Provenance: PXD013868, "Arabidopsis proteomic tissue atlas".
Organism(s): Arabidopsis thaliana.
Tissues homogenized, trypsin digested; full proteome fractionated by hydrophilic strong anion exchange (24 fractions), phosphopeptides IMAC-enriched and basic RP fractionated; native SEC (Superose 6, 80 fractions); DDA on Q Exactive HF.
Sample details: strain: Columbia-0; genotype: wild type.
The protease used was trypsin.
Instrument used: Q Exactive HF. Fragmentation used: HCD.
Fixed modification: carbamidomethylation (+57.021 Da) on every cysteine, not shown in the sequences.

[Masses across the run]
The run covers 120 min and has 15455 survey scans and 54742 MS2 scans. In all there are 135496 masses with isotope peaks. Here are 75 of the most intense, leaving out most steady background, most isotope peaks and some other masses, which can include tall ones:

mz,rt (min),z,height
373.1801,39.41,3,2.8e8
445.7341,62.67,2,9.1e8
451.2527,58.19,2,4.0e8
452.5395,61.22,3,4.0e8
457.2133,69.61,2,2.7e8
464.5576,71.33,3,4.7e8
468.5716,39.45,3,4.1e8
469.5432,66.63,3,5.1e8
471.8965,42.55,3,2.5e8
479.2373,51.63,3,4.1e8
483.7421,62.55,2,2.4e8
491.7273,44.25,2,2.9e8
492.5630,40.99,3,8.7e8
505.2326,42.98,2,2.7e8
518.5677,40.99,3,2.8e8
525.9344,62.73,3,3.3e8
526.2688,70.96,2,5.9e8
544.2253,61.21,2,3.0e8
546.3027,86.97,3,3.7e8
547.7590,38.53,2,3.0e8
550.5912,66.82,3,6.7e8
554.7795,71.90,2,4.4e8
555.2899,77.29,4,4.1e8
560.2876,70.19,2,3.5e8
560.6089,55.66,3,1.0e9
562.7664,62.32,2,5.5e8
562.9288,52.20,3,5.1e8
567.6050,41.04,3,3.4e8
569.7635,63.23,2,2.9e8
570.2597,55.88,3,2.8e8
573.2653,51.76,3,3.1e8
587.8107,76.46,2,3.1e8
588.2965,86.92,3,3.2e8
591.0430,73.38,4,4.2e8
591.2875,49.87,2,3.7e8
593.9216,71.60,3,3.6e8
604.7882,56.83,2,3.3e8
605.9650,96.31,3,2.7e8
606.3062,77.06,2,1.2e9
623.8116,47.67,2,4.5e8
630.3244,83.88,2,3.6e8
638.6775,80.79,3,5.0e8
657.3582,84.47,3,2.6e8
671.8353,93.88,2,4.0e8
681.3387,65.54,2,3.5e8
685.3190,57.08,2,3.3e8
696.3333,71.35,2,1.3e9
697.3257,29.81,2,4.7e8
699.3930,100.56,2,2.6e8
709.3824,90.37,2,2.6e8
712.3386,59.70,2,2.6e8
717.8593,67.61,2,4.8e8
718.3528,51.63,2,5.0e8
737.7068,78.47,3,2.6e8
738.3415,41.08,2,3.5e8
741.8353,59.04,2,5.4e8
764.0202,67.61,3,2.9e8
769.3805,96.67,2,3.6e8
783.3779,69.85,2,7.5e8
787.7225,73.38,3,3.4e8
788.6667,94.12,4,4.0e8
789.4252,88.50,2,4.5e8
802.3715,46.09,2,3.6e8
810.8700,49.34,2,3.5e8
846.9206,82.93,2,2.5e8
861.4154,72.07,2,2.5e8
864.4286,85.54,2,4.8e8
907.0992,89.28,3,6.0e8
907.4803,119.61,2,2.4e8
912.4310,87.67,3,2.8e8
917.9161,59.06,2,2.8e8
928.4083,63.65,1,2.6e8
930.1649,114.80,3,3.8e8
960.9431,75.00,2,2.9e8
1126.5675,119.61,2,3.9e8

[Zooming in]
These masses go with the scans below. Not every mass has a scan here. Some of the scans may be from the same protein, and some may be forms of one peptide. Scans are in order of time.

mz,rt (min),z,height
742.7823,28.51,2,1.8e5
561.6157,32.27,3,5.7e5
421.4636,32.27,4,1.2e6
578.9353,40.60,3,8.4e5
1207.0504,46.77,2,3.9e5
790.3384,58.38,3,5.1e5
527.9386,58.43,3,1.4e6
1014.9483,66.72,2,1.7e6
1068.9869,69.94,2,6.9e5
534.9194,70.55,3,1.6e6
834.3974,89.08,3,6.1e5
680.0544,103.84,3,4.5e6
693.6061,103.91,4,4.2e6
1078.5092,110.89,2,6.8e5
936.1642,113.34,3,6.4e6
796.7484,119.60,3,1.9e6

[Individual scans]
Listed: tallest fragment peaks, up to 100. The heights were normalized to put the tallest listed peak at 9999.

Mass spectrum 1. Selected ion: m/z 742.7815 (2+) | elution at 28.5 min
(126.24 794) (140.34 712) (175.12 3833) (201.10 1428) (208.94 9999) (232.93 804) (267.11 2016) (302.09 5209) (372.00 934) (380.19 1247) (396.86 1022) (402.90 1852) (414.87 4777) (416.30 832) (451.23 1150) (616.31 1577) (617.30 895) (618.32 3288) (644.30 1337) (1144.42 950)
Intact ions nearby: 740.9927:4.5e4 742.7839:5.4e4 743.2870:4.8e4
Assignment: no confident match

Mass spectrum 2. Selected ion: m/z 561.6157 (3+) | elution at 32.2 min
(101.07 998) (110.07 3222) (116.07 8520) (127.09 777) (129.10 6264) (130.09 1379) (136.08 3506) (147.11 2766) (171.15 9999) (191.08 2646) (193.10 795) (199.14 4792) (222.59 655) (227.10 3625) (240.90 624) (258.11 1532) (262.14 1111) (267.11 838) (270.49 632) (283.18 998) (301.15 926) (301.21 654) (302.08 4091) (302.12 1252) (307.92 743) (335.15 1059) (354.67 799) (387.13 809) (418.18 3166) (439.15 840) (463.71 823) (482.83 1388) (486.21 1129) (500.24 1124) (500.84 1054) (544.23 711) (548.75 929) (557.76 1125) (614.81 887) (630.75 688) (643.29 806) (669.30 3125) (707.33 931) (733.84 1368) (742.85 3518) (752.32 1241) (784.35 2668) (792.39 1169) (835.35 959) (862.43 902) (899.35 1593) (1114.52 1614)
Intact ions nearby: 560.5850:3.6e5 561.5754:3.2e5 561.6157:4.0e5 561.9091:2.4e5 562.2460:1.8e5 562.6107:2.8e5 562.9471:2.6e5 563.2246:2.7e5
Assignment: VVAGELN[Deamidated]HDDTEVRK (prob. 98%)
Peak annotations:
  171.15 a2
  129.10 y1-H2O
  199.14 b2
  742.85 y13 2+
  110.07 imm(H)
  147.11 y1
  1114.52 y9
  258.11 internal AGE
  130.09 y1-NH3
  733.84 y13-H2O 2+
  792.39 y14 2+
  557.76 y9 2+
  548.75 y9-H2O 2+
  862.43 y7

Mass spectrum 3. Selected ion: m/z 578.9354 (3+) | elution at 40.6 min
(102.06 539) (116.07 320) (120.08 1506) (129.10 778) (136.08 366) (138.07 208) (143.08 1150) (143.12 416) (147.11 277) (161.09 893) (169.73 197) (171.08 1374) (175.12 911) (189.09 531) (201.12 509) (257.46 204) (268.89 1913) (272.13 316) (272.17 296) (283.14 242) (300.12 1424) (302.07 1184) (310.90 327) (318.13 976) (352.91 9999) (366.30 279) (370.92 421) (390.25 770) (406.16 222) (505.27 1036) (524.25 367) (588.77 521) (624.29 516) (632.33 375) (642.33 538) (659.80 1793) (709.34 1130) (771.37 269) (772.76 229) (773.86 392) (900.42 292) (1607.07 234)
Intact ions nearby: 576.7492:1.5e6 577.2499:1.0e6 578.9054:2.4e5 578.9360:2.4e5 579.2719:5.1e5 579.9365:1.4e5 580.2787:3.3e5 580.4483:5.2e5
Assignment: STEVAAEFEEHN[Deamidated]SKR (prob. 99%)
Peak annotations:
  659.80 y11 2+
  120.08 imm(F)
  300.12 b3-H2O
  171.08 b2-H2O
  143.08 internal AA
  709.34 y12 2+
  505.27 y4
  318.13 b3
  175.12 y1
  161.09 a2
  390.25 y3
  102.06 imm(E)
  642.33 y5
  189.09 b2
  588.77 y9 2+
  624.29 y10 2+
  773.86 y13 2+
  524.25 y8 2+
  272.13 internal AAE
  900.42 y7
  406.16 internal EFE

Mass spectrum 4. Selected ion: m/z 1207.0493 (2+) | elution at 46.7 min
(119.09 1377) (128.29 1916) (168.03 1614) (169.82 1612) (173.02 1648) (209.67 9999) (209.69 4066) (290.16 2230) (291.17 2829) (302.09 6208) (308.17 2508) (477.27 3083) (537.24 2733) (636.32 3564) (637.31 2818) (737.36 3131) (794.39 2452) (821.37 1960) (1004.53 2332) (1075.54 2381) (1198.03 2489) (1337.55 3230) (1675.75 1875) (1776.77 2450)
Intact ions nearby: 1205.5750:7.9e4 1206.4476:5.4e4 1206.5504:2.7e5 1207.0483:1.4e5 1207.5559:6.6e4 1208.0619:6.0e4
Assignment: GIHNDVTGPIAGNETDNDDSVSGK with an M+1 precursor (prob. 90%)
Peak annotations:
  636.32 b6
  1337.55 y13
  737.36 b7
  477.27 y5
  291.17 y3
  537.24 b5
  308.17 b3
  1198.03 precursor-NH3 2+
  794.39 b8
  1776.77 y18
  1075.54 b11
  1004.53 b10
  290.16 b3-H2O
  821.37 y8
  1675.75 y17

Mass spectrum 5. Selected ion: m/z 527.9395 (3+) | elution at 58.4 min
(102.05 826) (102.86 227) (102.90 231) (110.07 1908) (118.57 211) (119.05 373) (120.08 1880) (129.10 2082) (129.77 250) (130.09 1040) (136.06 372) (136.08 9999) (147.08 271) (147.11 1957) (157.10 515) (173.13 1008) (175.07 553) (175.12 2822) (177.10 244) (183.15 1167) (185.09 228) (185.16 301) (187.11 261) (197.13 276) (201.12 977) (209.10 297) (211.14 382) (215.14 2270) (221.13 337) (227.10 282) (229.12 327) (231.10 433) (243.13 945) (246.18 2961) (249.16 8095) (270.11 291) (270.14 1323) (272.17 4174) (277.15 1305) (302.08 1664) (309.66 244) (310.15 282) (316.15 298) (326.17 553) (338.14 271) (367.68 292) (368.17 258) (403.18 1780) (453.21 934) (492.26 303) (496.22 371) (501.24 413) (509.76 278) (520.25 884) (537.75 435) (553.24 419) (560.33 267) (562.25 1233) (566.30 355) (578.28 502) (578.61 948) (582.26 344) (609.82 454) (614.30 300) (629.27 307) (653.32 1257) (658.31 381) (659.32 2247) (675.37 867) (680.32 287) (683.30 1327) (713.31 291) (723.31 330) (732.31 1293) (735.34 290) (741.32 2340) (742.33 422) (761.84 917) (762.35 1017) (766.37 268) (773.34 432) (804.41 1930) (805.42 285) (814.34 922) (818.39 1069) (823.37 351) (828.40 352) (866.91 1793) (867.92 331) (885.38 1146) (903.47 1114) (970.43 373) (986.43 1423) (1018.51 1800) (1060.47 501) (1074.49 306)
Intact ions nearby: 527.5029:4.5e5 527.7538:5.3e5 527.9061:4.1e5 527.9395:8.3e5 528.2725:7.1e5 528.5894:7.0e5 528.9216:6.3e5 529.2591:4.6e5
Assignment: YLSSLDVEDAKDVK (prob. 99%)
Peak annotations:
  136.08 imm(Y)
  249.16 a2
  246.18 y2
  129.10 y1-H2O
  147.11 y1
  804.41 y7
  1018.51 y9
  403.18 internal SSLD
  277.15 b2
  653.32 y12 2+
  903.47 y8
  130.09 y1-NH3
  675.37 y6
  102.05 imm(E)
  609.82 y11 2+
  501.24 y9-NH3 2+
  566.30 y10 2+
  316.15 internal SLD
  509.76 y9 2+
  560.33 y5

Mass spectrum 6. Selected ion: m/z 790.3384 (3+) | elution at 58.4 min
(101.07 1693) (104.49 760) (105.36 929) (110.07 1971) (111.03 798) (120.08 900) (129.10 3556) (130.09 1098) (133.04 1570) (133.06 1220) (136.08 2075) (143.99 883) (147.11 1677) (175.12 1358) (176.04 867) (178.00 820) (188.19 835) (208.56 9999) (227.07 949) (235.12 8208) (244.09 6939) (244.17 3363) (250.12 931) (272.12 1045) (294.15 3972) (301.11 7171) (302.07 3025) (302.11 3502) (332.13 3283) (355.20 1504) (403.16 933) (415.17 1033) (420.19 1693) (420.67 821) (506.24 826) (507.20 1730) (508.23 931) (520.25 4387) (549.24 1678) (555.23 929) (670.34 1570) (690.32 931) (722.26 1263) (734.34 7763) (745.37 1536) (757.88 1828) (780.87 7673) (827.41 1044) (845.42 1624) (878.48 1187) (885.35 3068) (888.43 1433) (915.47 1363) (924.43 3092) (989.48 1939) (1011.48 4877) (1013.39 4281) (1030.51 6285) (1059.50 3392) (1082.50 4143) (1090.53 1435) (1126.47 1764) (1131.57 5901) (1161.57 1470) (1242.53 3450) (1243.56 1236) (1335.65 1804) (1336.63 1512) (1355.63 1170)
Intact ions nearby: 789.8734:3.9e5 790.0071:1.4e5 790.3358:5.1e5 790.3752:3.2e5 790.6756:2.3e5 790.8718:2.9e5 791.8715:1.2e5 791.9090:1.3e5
Assignment: NYHCFYQLCASGNDAEKYK with an M+1 precursor (prob. 99%)
Peak annotations:
  301.11 internal NDA
  1011.48 y9
  1013.39 b7
  1082.50 y10
  129.10 y1-H2O
  1242.53 y11
  924.43 y8
  885.35 b6
  136.08 imm(Y)
  110.07 imm(H)
  1126.47 b8
  507.20 b7 2+
  101.07 imm(Q)
  147.11 y1
  133.04 imm(C(cam))
  722.26 b5
  1355.63 y12
  130.09 y1-NH3
  415.17 b3
  250.12 a2
  555.23 b8-NH3 2+
  120.08 imm(F)
  506.24 y9 2+

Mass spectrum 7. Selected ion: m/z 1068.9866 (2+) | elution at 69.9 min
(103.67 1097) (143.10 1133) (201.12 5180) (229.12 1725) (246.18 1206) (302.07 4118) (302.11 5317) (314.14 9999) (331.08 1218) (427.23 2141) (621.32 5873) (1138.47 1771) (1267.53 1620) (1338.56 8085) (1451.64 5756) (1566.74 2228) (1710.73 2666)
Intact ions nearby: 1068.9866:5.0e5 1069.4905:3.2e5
Assignment: NAQLCVLAEDCNQPDYVK (prob. 90%)
Peak annotations:
  314.14 b3
  1338.56 y11
  621.32 y5
  1451.64 y12
  1710.73 y14
  427.23 b4
  1138.47 y9
  1267.53 y10
  246.18 y2

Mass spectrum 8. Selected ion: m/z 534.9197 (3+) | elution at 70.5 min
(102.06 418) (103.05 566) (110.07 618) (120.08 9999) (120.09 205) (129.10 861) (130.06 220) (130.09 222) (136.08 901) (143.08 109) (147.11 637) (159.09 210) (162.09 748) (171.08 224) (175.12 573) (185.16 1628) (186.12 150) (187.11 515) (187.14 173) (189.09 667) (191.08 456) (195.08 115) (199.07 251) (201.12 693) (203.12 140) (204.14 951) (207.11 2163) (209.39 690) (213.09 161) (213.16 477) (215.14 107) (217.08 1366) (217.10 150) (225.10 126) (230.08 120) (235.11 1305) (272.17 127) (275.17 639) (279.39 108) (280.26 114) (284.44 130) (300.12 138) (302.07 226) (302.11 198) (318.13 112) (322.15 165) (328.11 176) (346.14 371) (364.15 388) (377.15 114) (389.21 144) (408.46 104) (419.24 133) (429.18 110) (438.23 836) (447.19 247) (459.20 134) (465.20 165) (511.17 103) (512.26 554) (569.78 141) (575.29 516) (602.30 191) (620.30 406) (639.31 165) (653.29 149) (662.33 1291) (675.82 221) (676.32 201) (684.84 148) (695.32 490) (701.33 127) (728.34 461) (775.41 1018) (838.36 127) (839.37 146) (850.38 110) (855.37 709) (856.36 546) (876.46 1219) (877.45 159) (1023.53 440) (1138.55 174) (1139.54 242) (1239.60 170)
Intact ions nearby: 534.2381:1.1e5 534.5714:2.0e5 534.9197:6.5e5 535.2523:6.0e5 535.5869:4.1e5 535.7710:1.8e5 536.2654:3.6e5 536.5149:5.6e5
Assignment: FSETDFTLSHYAGK (prob. 99%)
Peak annotations:
  120.08 imm(F)
  207.11 a2
  235.11 b2
  662.33 y6
  876.46 y8
  775.41 y7
  204.14 y2
  136.08 imm(Y)
  129.10 y1-H2O
  438.23 y4
  201.12 internal LS
  275.17 y3
  147.11 y1
  110.07 imm(H)
  512.26 y9 2+
  575.29 y5
  187.11 y2-NH3
  728.34 y13 2+
  1023.53 y9
  102.06 imm(E)
  620.30 y11 2+
  364.15 b3
  346.14 b3-H2O
  447.19 b4-H2O
  130.09 y1-NH3
  675.82 y12-H2O 2+
  676.32 y12-NH3 2+
  1138.55 y10
  187.14 internal TL-CO
  1239.60 y11
  465.20 b4
  186.12 y2-H2O
  569.78 y10 2+
  459.20 internal SHYA
  225.10 internal SH
  215.14 internal TL

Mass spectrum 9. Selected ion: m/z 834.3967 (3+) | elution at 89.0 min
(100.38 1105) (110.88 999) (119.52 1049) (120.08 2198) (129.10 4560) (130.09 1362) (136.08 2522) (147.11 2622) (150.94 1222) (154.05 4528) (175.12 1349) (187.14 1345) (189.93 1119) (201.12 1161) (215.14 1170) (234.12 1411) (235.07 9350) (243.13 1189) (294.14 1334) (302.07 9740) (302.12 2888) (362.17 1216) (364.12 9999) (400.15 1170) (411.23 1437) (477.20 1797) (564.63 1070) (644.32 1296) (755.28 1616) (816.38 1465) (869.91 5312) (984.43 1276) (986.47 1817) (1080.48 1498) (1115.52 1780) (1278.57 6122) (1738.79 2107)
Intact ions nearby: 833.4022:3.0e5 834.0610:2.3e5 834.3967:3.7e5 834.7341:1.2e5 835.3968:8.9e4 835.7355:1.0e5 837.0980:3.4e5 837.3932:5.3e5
Assignment: SM[Oxidation]ELSVVPYTVYENEVCSIHK with an M+1 precursor (prob. 90%)
Peak annotations:
  364.12 b3
  235.07 b2
  1278.57 y10
  869.91 y14 2+
  129.10 y1-H2O
  147.11 y1
  136.08 imm(Y)
  1738.79 y14
  986.47 y8
  477.20 b4
  1115.52 y9
  130.09 y1-NH3
  644.32 y5
  362.17 internal PYT
  243.13 internal EL
  215.14 internal EL-CO
  201.12 internal LS

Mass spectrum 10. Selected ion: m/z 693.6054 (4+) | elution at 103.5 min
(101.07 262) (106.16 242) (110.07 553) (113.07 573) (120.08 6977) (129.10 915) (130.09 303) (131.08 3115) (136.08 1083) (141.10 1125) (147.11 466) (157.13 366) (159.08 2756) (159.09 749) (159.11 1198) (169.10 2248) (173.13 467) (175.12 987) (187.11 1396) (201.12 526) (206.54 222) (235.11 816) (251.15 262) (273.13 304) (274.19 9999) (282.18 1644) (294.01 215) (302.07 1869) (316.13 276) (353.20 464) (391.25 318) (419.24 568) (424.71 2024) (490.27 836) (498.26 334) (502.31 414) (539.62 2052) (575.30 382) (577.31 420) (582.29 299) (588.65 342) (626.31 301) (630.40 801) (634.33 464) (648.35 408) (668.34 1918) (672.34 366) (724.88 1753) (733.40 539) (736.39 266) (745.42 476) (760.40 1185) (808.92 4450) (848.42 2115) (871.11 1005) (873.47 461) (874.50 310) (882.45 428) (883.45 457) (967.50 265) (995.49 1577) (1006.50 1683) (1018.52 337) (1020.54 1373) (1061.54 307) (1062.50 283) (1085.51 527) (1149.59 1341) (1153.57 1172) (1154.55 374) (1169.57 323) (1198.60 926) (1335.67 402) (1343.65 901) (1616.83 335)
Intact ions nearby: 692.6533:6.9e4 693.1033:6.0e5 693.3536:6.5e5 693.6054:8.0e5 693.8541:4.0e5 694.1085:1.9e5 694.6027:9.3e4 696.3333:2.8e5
Assignment: ASPALHASGVDFPALWEFQDKLDVR with an M+2 precursor (prob. 99%)
Peak annotations:
  274.19 y2
  120.08 imm(F)
  808.92 y13 2+
  131.08 a2
  159.08 b2
  169.10 internal PA
  539.62 y13 3+
  668.34 y10 2+
  724.88 y11 2+
  1006.50 b11
  282.18 internal PAL
  1020.54 y8
  1149.59 y9
  760.40 y12 2+
  1153.57 b12
  141.10 internal PA-CO
  871.11 y23 3+
  175.12 y1
  490.27 internal PALHA
  630.40 y5
  159.09 imm(W)
  419.24 internal PALH
  110.07 imm(H)
  745.42 y6
  873.47 y7
  882.45 y14 2+
  577.31 b6
  502.31 y4
  648.35 b7
  1335.67 y10
  575.30 y9 2+
  588.65 y14 3+
  1616.83 y13
  1061.54 y18 2+
  316.13 internal WE
  251.15 internal LH
  101.07 imm(Q)

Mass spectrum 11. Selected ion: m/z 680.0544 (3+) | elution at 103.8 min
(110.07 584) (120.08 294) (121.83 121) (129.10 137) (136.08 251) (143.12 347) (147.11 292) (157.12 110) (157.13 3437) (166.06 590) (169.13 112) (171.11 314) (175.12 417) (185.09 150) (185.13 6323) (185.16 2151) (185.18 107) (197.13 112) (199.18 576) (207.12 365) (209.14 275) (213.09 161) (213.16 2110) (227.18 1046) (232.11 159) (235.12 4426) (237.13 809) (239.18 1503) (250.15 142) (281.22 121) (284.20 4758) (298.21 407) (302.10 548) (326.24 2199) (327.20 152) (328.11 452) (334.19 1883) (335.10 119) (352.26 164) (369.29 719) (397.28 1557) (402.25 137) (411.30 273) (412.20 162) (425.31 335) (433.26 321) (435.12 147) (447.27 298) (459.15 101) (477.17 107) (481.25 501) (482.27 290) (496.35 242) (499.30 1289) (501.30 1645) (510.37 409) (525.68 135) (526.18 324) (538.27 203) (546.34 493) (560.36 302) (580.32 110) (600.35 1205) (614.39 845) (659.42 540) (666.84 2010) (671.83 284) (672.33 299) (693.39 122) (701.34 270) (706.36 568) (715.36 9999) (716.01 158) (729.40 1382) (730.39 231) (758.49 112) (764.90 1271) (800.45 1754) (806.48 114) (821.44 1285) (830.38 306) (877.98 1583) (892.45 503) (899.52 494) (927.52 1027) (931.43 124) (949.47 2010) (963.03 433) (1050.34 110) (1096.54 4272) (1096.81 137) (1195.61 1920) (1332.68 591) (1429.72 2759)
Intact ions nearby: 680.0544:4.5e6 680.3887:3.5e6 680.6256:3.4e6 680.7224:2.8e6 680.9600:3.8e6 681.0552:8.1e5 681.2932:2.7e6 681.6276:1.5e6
Assignment: LAVLLVPHVFGYETPNLR (prob. 99%)
Peak annotations:
  715.36 y12 2+
  185.13 b2
  284.20 b3
  235.12 internal PH
  1096.54 y9
  157.13 a2
  1429.72 y12
  326.24 internal VLL
  185.16 internal VL-CO
  213.16 internal VL
  666.84 y11 2+
  949.47 y8
  1195.61 y10
  334.19 internal VPH
  877.98 y15 2+
  397.28 b4
  499.30 y4
  821.44 y14 2+
  764.90 y13 2+
  600.35 y5
  227.18 internal LL
  927.52 y16 2+
  237.13 internal HV
  369.29 a4
  1332.68 y11
  110.07 imm(H)
  199.18 internal LL-CO
  706.36 y12-H2O 2+
  892.45 y7
  481.25 internal PHVF
  963.03 y17 2+
  175.12 y1
  510.37 b5
  207.12 internal PH-CO
  143.12 internal AV-CO
  425.31 internal VLLV
  433.26 internal VPHV
  171.11 internal AV
  447.27 internal LVPH
  120.08 imm(F)
  482.27 y4-NH3
  209.14 internal HV-CO
  136.08 imm(Y)
  250.15 y4 2+
  402.25 y3
  197.13 internal VP
  169.13 internal VP-CO

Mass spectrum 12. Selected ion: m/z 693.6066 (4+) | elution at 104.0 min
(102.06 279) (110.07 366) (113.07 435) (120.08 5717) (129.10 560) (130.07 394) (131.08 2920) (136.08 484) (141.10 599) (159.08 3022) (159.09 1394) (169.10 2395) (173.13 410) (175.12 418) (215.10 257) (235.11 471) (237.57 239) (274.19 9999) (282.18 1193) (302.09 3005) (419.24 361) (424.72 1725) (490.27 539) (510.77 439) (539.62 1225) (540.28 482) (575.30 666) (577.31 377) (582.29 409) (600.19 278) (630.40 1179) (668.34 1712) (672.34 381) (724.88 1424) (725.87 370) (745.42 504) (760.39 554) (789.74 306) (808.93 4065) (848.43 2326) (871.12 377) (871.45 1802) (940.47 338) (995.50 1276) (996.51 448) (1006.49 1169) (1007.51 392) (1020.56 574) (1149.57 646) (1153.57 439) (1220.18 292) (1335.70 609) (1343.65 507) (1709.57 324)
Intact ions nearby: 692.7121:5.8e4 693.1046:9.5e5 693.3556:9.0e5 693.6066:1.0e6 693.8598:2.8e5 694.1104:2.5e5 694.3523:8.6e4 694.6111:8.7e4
Assignment: ASPALHASGVDFPALWEFQDKLDVR with an M+2 precursor (prob. 99%)
Peak annotations:
  274.19 y2
  120.08 imm(F)
  808.93 y13 2+
  159.08 b2
  131.08 a2
  169.10 internal PA
  871.45 y23 3+ isotope
  668.34 y10 2+
  724.88 y11 2+
  159.09 imm(W)
  539.62 y13 3+
  282.18 internal PAL
  630.40 y5
  1006.49 b11
  575.30 y9 2+
  1149.57 y9
  141.10 internal PA-CO
  1020.56 y8
  760.39 y12 2+
  490.27 internal PALHA
  745.42 y6
  510.77 y8 2+
  1153.57 b12
  175.12 y1
  871.12 y23 3+
  577.31 b6
  110.07 imm(H)
  419.24 internal PALH
  102.06 imm(E)

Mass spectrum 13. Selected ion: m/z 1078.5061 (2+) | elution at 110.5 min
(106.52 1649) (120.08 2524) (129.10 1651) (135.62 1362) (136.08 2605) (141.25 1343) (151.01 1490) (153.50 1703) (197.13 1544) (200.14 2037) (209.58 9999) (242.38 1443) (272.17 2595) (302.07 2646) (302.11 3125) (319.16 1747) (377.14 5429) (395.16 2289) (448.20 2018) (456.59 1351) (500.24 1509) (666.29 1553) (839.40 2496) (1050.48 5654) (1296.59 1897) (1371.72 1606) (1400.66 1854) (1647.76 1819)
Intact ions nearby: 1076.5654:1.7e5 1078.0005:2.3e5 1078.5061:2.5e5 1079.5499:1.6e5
Assignment: SGYSITFSFNPNPFFEDGK with an M+2 precursor (prob. 85%); or other (prob. 15%)
Peak annotations:
  1050.48 y9
  377.14 b4-H2O
  136.08 imm(Y)
  120.08 imm(F)
  839.40 y7
  395.16 b4
  448.20 y4
  319.16 y3
  129.10 y1-H2O

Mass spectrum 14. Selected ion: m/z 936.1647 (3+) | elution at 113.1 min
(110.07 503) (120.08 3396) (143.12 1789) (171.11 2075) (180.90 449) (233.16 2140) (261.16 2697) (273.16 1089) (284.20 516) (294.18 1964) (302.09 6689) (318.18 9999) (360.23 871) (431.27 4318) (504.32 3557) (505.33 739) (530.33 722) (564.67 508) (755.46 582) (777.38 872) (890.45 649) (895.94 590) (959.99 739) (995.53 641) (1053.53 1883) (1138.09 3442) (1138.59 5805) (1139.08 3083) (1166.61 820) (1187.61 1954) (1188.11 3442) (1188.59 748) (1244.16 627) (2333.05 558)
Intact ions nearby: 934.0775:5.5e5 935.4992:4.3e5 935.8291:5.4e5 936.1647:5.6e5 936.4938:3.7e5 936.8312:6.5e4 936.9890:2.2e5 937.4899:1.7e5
Assignment: AVFLVGDLAESQLQNTEKDELPIFK with an M+2 precursor (prob. 90%)
Peak annotations:
  318.18 b3
  1138.59 y20 2+ isotope
  431.27 b4
  504.32 y4
  1138.09 y20 2+
  1188.11 y21 2+ isotope
  120.08 imm(F)
  261.16 internal FL
  233.16 internal FL-CO
  171.11 b2
  294.18 y2
  1187.61 y21 2+
  143.12 a2
  360.23 internal VFL
  959.99 y16 2+
  530.33 b5
  995.53 y17 2+
  1244.16 y22 2+

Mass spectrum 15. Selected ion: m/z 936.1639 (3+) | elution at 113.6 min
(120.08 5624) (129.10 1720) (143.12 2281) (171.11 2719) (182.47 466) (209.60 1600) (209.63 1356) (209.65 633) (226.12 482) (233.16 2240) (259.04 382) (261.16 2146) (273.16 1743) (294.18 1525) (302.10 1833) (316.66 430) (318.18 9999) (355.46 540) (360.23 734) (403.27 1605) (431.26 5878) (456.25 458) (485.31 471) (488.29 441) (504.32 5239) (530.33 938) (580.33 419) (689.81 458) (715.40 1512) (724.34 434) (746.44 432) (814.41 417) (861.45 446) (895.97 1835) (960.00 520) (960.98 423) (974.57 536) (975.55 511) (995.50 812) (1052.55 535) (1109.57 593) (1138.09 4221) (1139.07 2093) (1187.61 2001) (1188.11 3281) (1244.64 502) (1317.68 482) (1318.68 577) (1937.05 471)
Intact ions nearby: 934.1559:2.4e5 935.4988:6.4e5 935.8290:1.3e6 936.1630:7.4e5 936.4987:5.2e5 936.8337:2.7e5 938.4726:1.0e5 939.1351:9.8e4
Assignment: AVFLVGDLAESQLQNTEKDELPIFK with an M+2 precursor (prob. 90%)
Peak annotations:
  318.18 b3
  431.26 b4
  120.08 imm(F)
  504.32 y4
  1138.09 y20 2+
  1188.11 y21 2+ isotope
  171.11 b2
  143.12 a2
  233.16 internal FL-CO
  261.16 internal FL
  1187.61 y21 2+
  129.10 y1-H2O
  403.27 a4
  294.18 y2
  530.33 b5
  995.50 y17 2+
  360.23 internal VFL
  1109.57 y19 2+
  960.00 y16 2+
  1317.68 y23 2+
  746.44 y6

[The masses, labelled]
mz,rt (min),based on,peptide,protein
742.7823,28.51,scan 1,unknown,-
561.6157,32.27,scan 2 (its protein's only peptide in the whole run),VVAGELN[Deamidated]HDDTEVRK,Nucleotide exchange factor Fes1 domain-containing protein (A0A654FF51) (rests on one peptide)
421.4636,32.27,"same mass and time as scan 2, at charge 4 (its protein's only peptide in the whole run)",VVAGELN[Deamidated]HDDTEVRK,Nucleotide exchange factor Fes1 domain-containing protein (A0A654FF51) (rests on one peptide)
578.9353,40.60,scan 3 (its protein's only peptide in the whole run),STEVAAEFEEHN[Deamidated]SKR,NRPA1 (rests on one peptide)
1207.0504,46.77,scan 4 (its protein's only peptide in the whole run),GIHNDVTGPIAGNETDNDDSVSGK with an M+1 precursor,NRPA1 (rests on one peptide)
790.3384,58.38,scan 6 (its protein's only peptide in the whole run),NYHCFYQLCASGNDAEKYK with an M+1 precursor,XI-I (rests on one peptide)
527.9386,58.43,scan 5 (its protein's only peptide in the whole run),YLSSLDVEDAKDVK,NRP2 (rests on one peptide)
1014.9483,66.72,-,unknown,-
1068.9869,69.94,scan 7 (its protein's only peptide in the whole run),NAQLCVLAEDCNQPDYVK,RPS12C (rests on one peptide)
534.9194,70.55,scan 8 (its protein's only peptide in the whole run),FSETDFTLSHYAGK,XI-I (rests on one peptide)
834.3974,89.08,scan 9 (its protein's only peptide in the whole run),SM[Oxidation]ELSVVPYTVYENEVCSIHK with an M+1 precursor,NRPA1 (rests on one peptide)
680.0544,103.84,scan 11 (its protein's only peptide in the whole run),LAVLLVPHVFGYETPNLR,Dienelactone hydrolase domain-containing protein (A0A178VJ10) (rests on one peptide)
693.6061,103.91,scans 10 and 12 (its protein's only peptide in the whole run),ASPALHASGVDFPALWEFQDKLDVR with an M+2 precursor,NRPA1 (rests on one peptide)
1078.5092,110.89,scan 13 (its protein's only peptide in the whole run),SGYSITFSFNPNPFFEDGK with an M+2 precursor,NRP2 (rests on one peptide)
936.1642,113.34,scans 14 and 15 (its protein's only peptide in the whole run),AVFLVGDLAESQLQNTEKDELPIFK with an M+2 precursor,Nucleotide exchange factor Fes1 domain-containing protein (A0A654FF51) (rests on one peptide)
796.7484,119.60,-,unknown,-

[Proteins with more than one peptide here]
- Scans 2, 14 and 15: 2 peptides of Nucleotide exchange factor Fes1 domain-containing protein (AN1_LOCUS15560, A0A654FF51). These scans cover residues 164-178 and 266-290 of its 382 residues.
- Scans 3, 4, 9, 10 and 12: 4 peptides of DNA-directed RNA polymerase I subunit 1 (NRPA1, Q9SVY0). These scans cover residues 286-300, 1242-1262, 1312-1335 and 1522-1546 of its 1670 residues.
- Scans 5 and 13: 2 peptides of NAP1-related protein 2 (NRP2, Q8LC68). These scans cover residues 101-133 of its 255 residues.
- Scans 6 and 8: 2 peptides of Myosin-15 (XI-I, Q0WPU1). These scans cover residues 258-276 and 544-557 of its 1522 residues.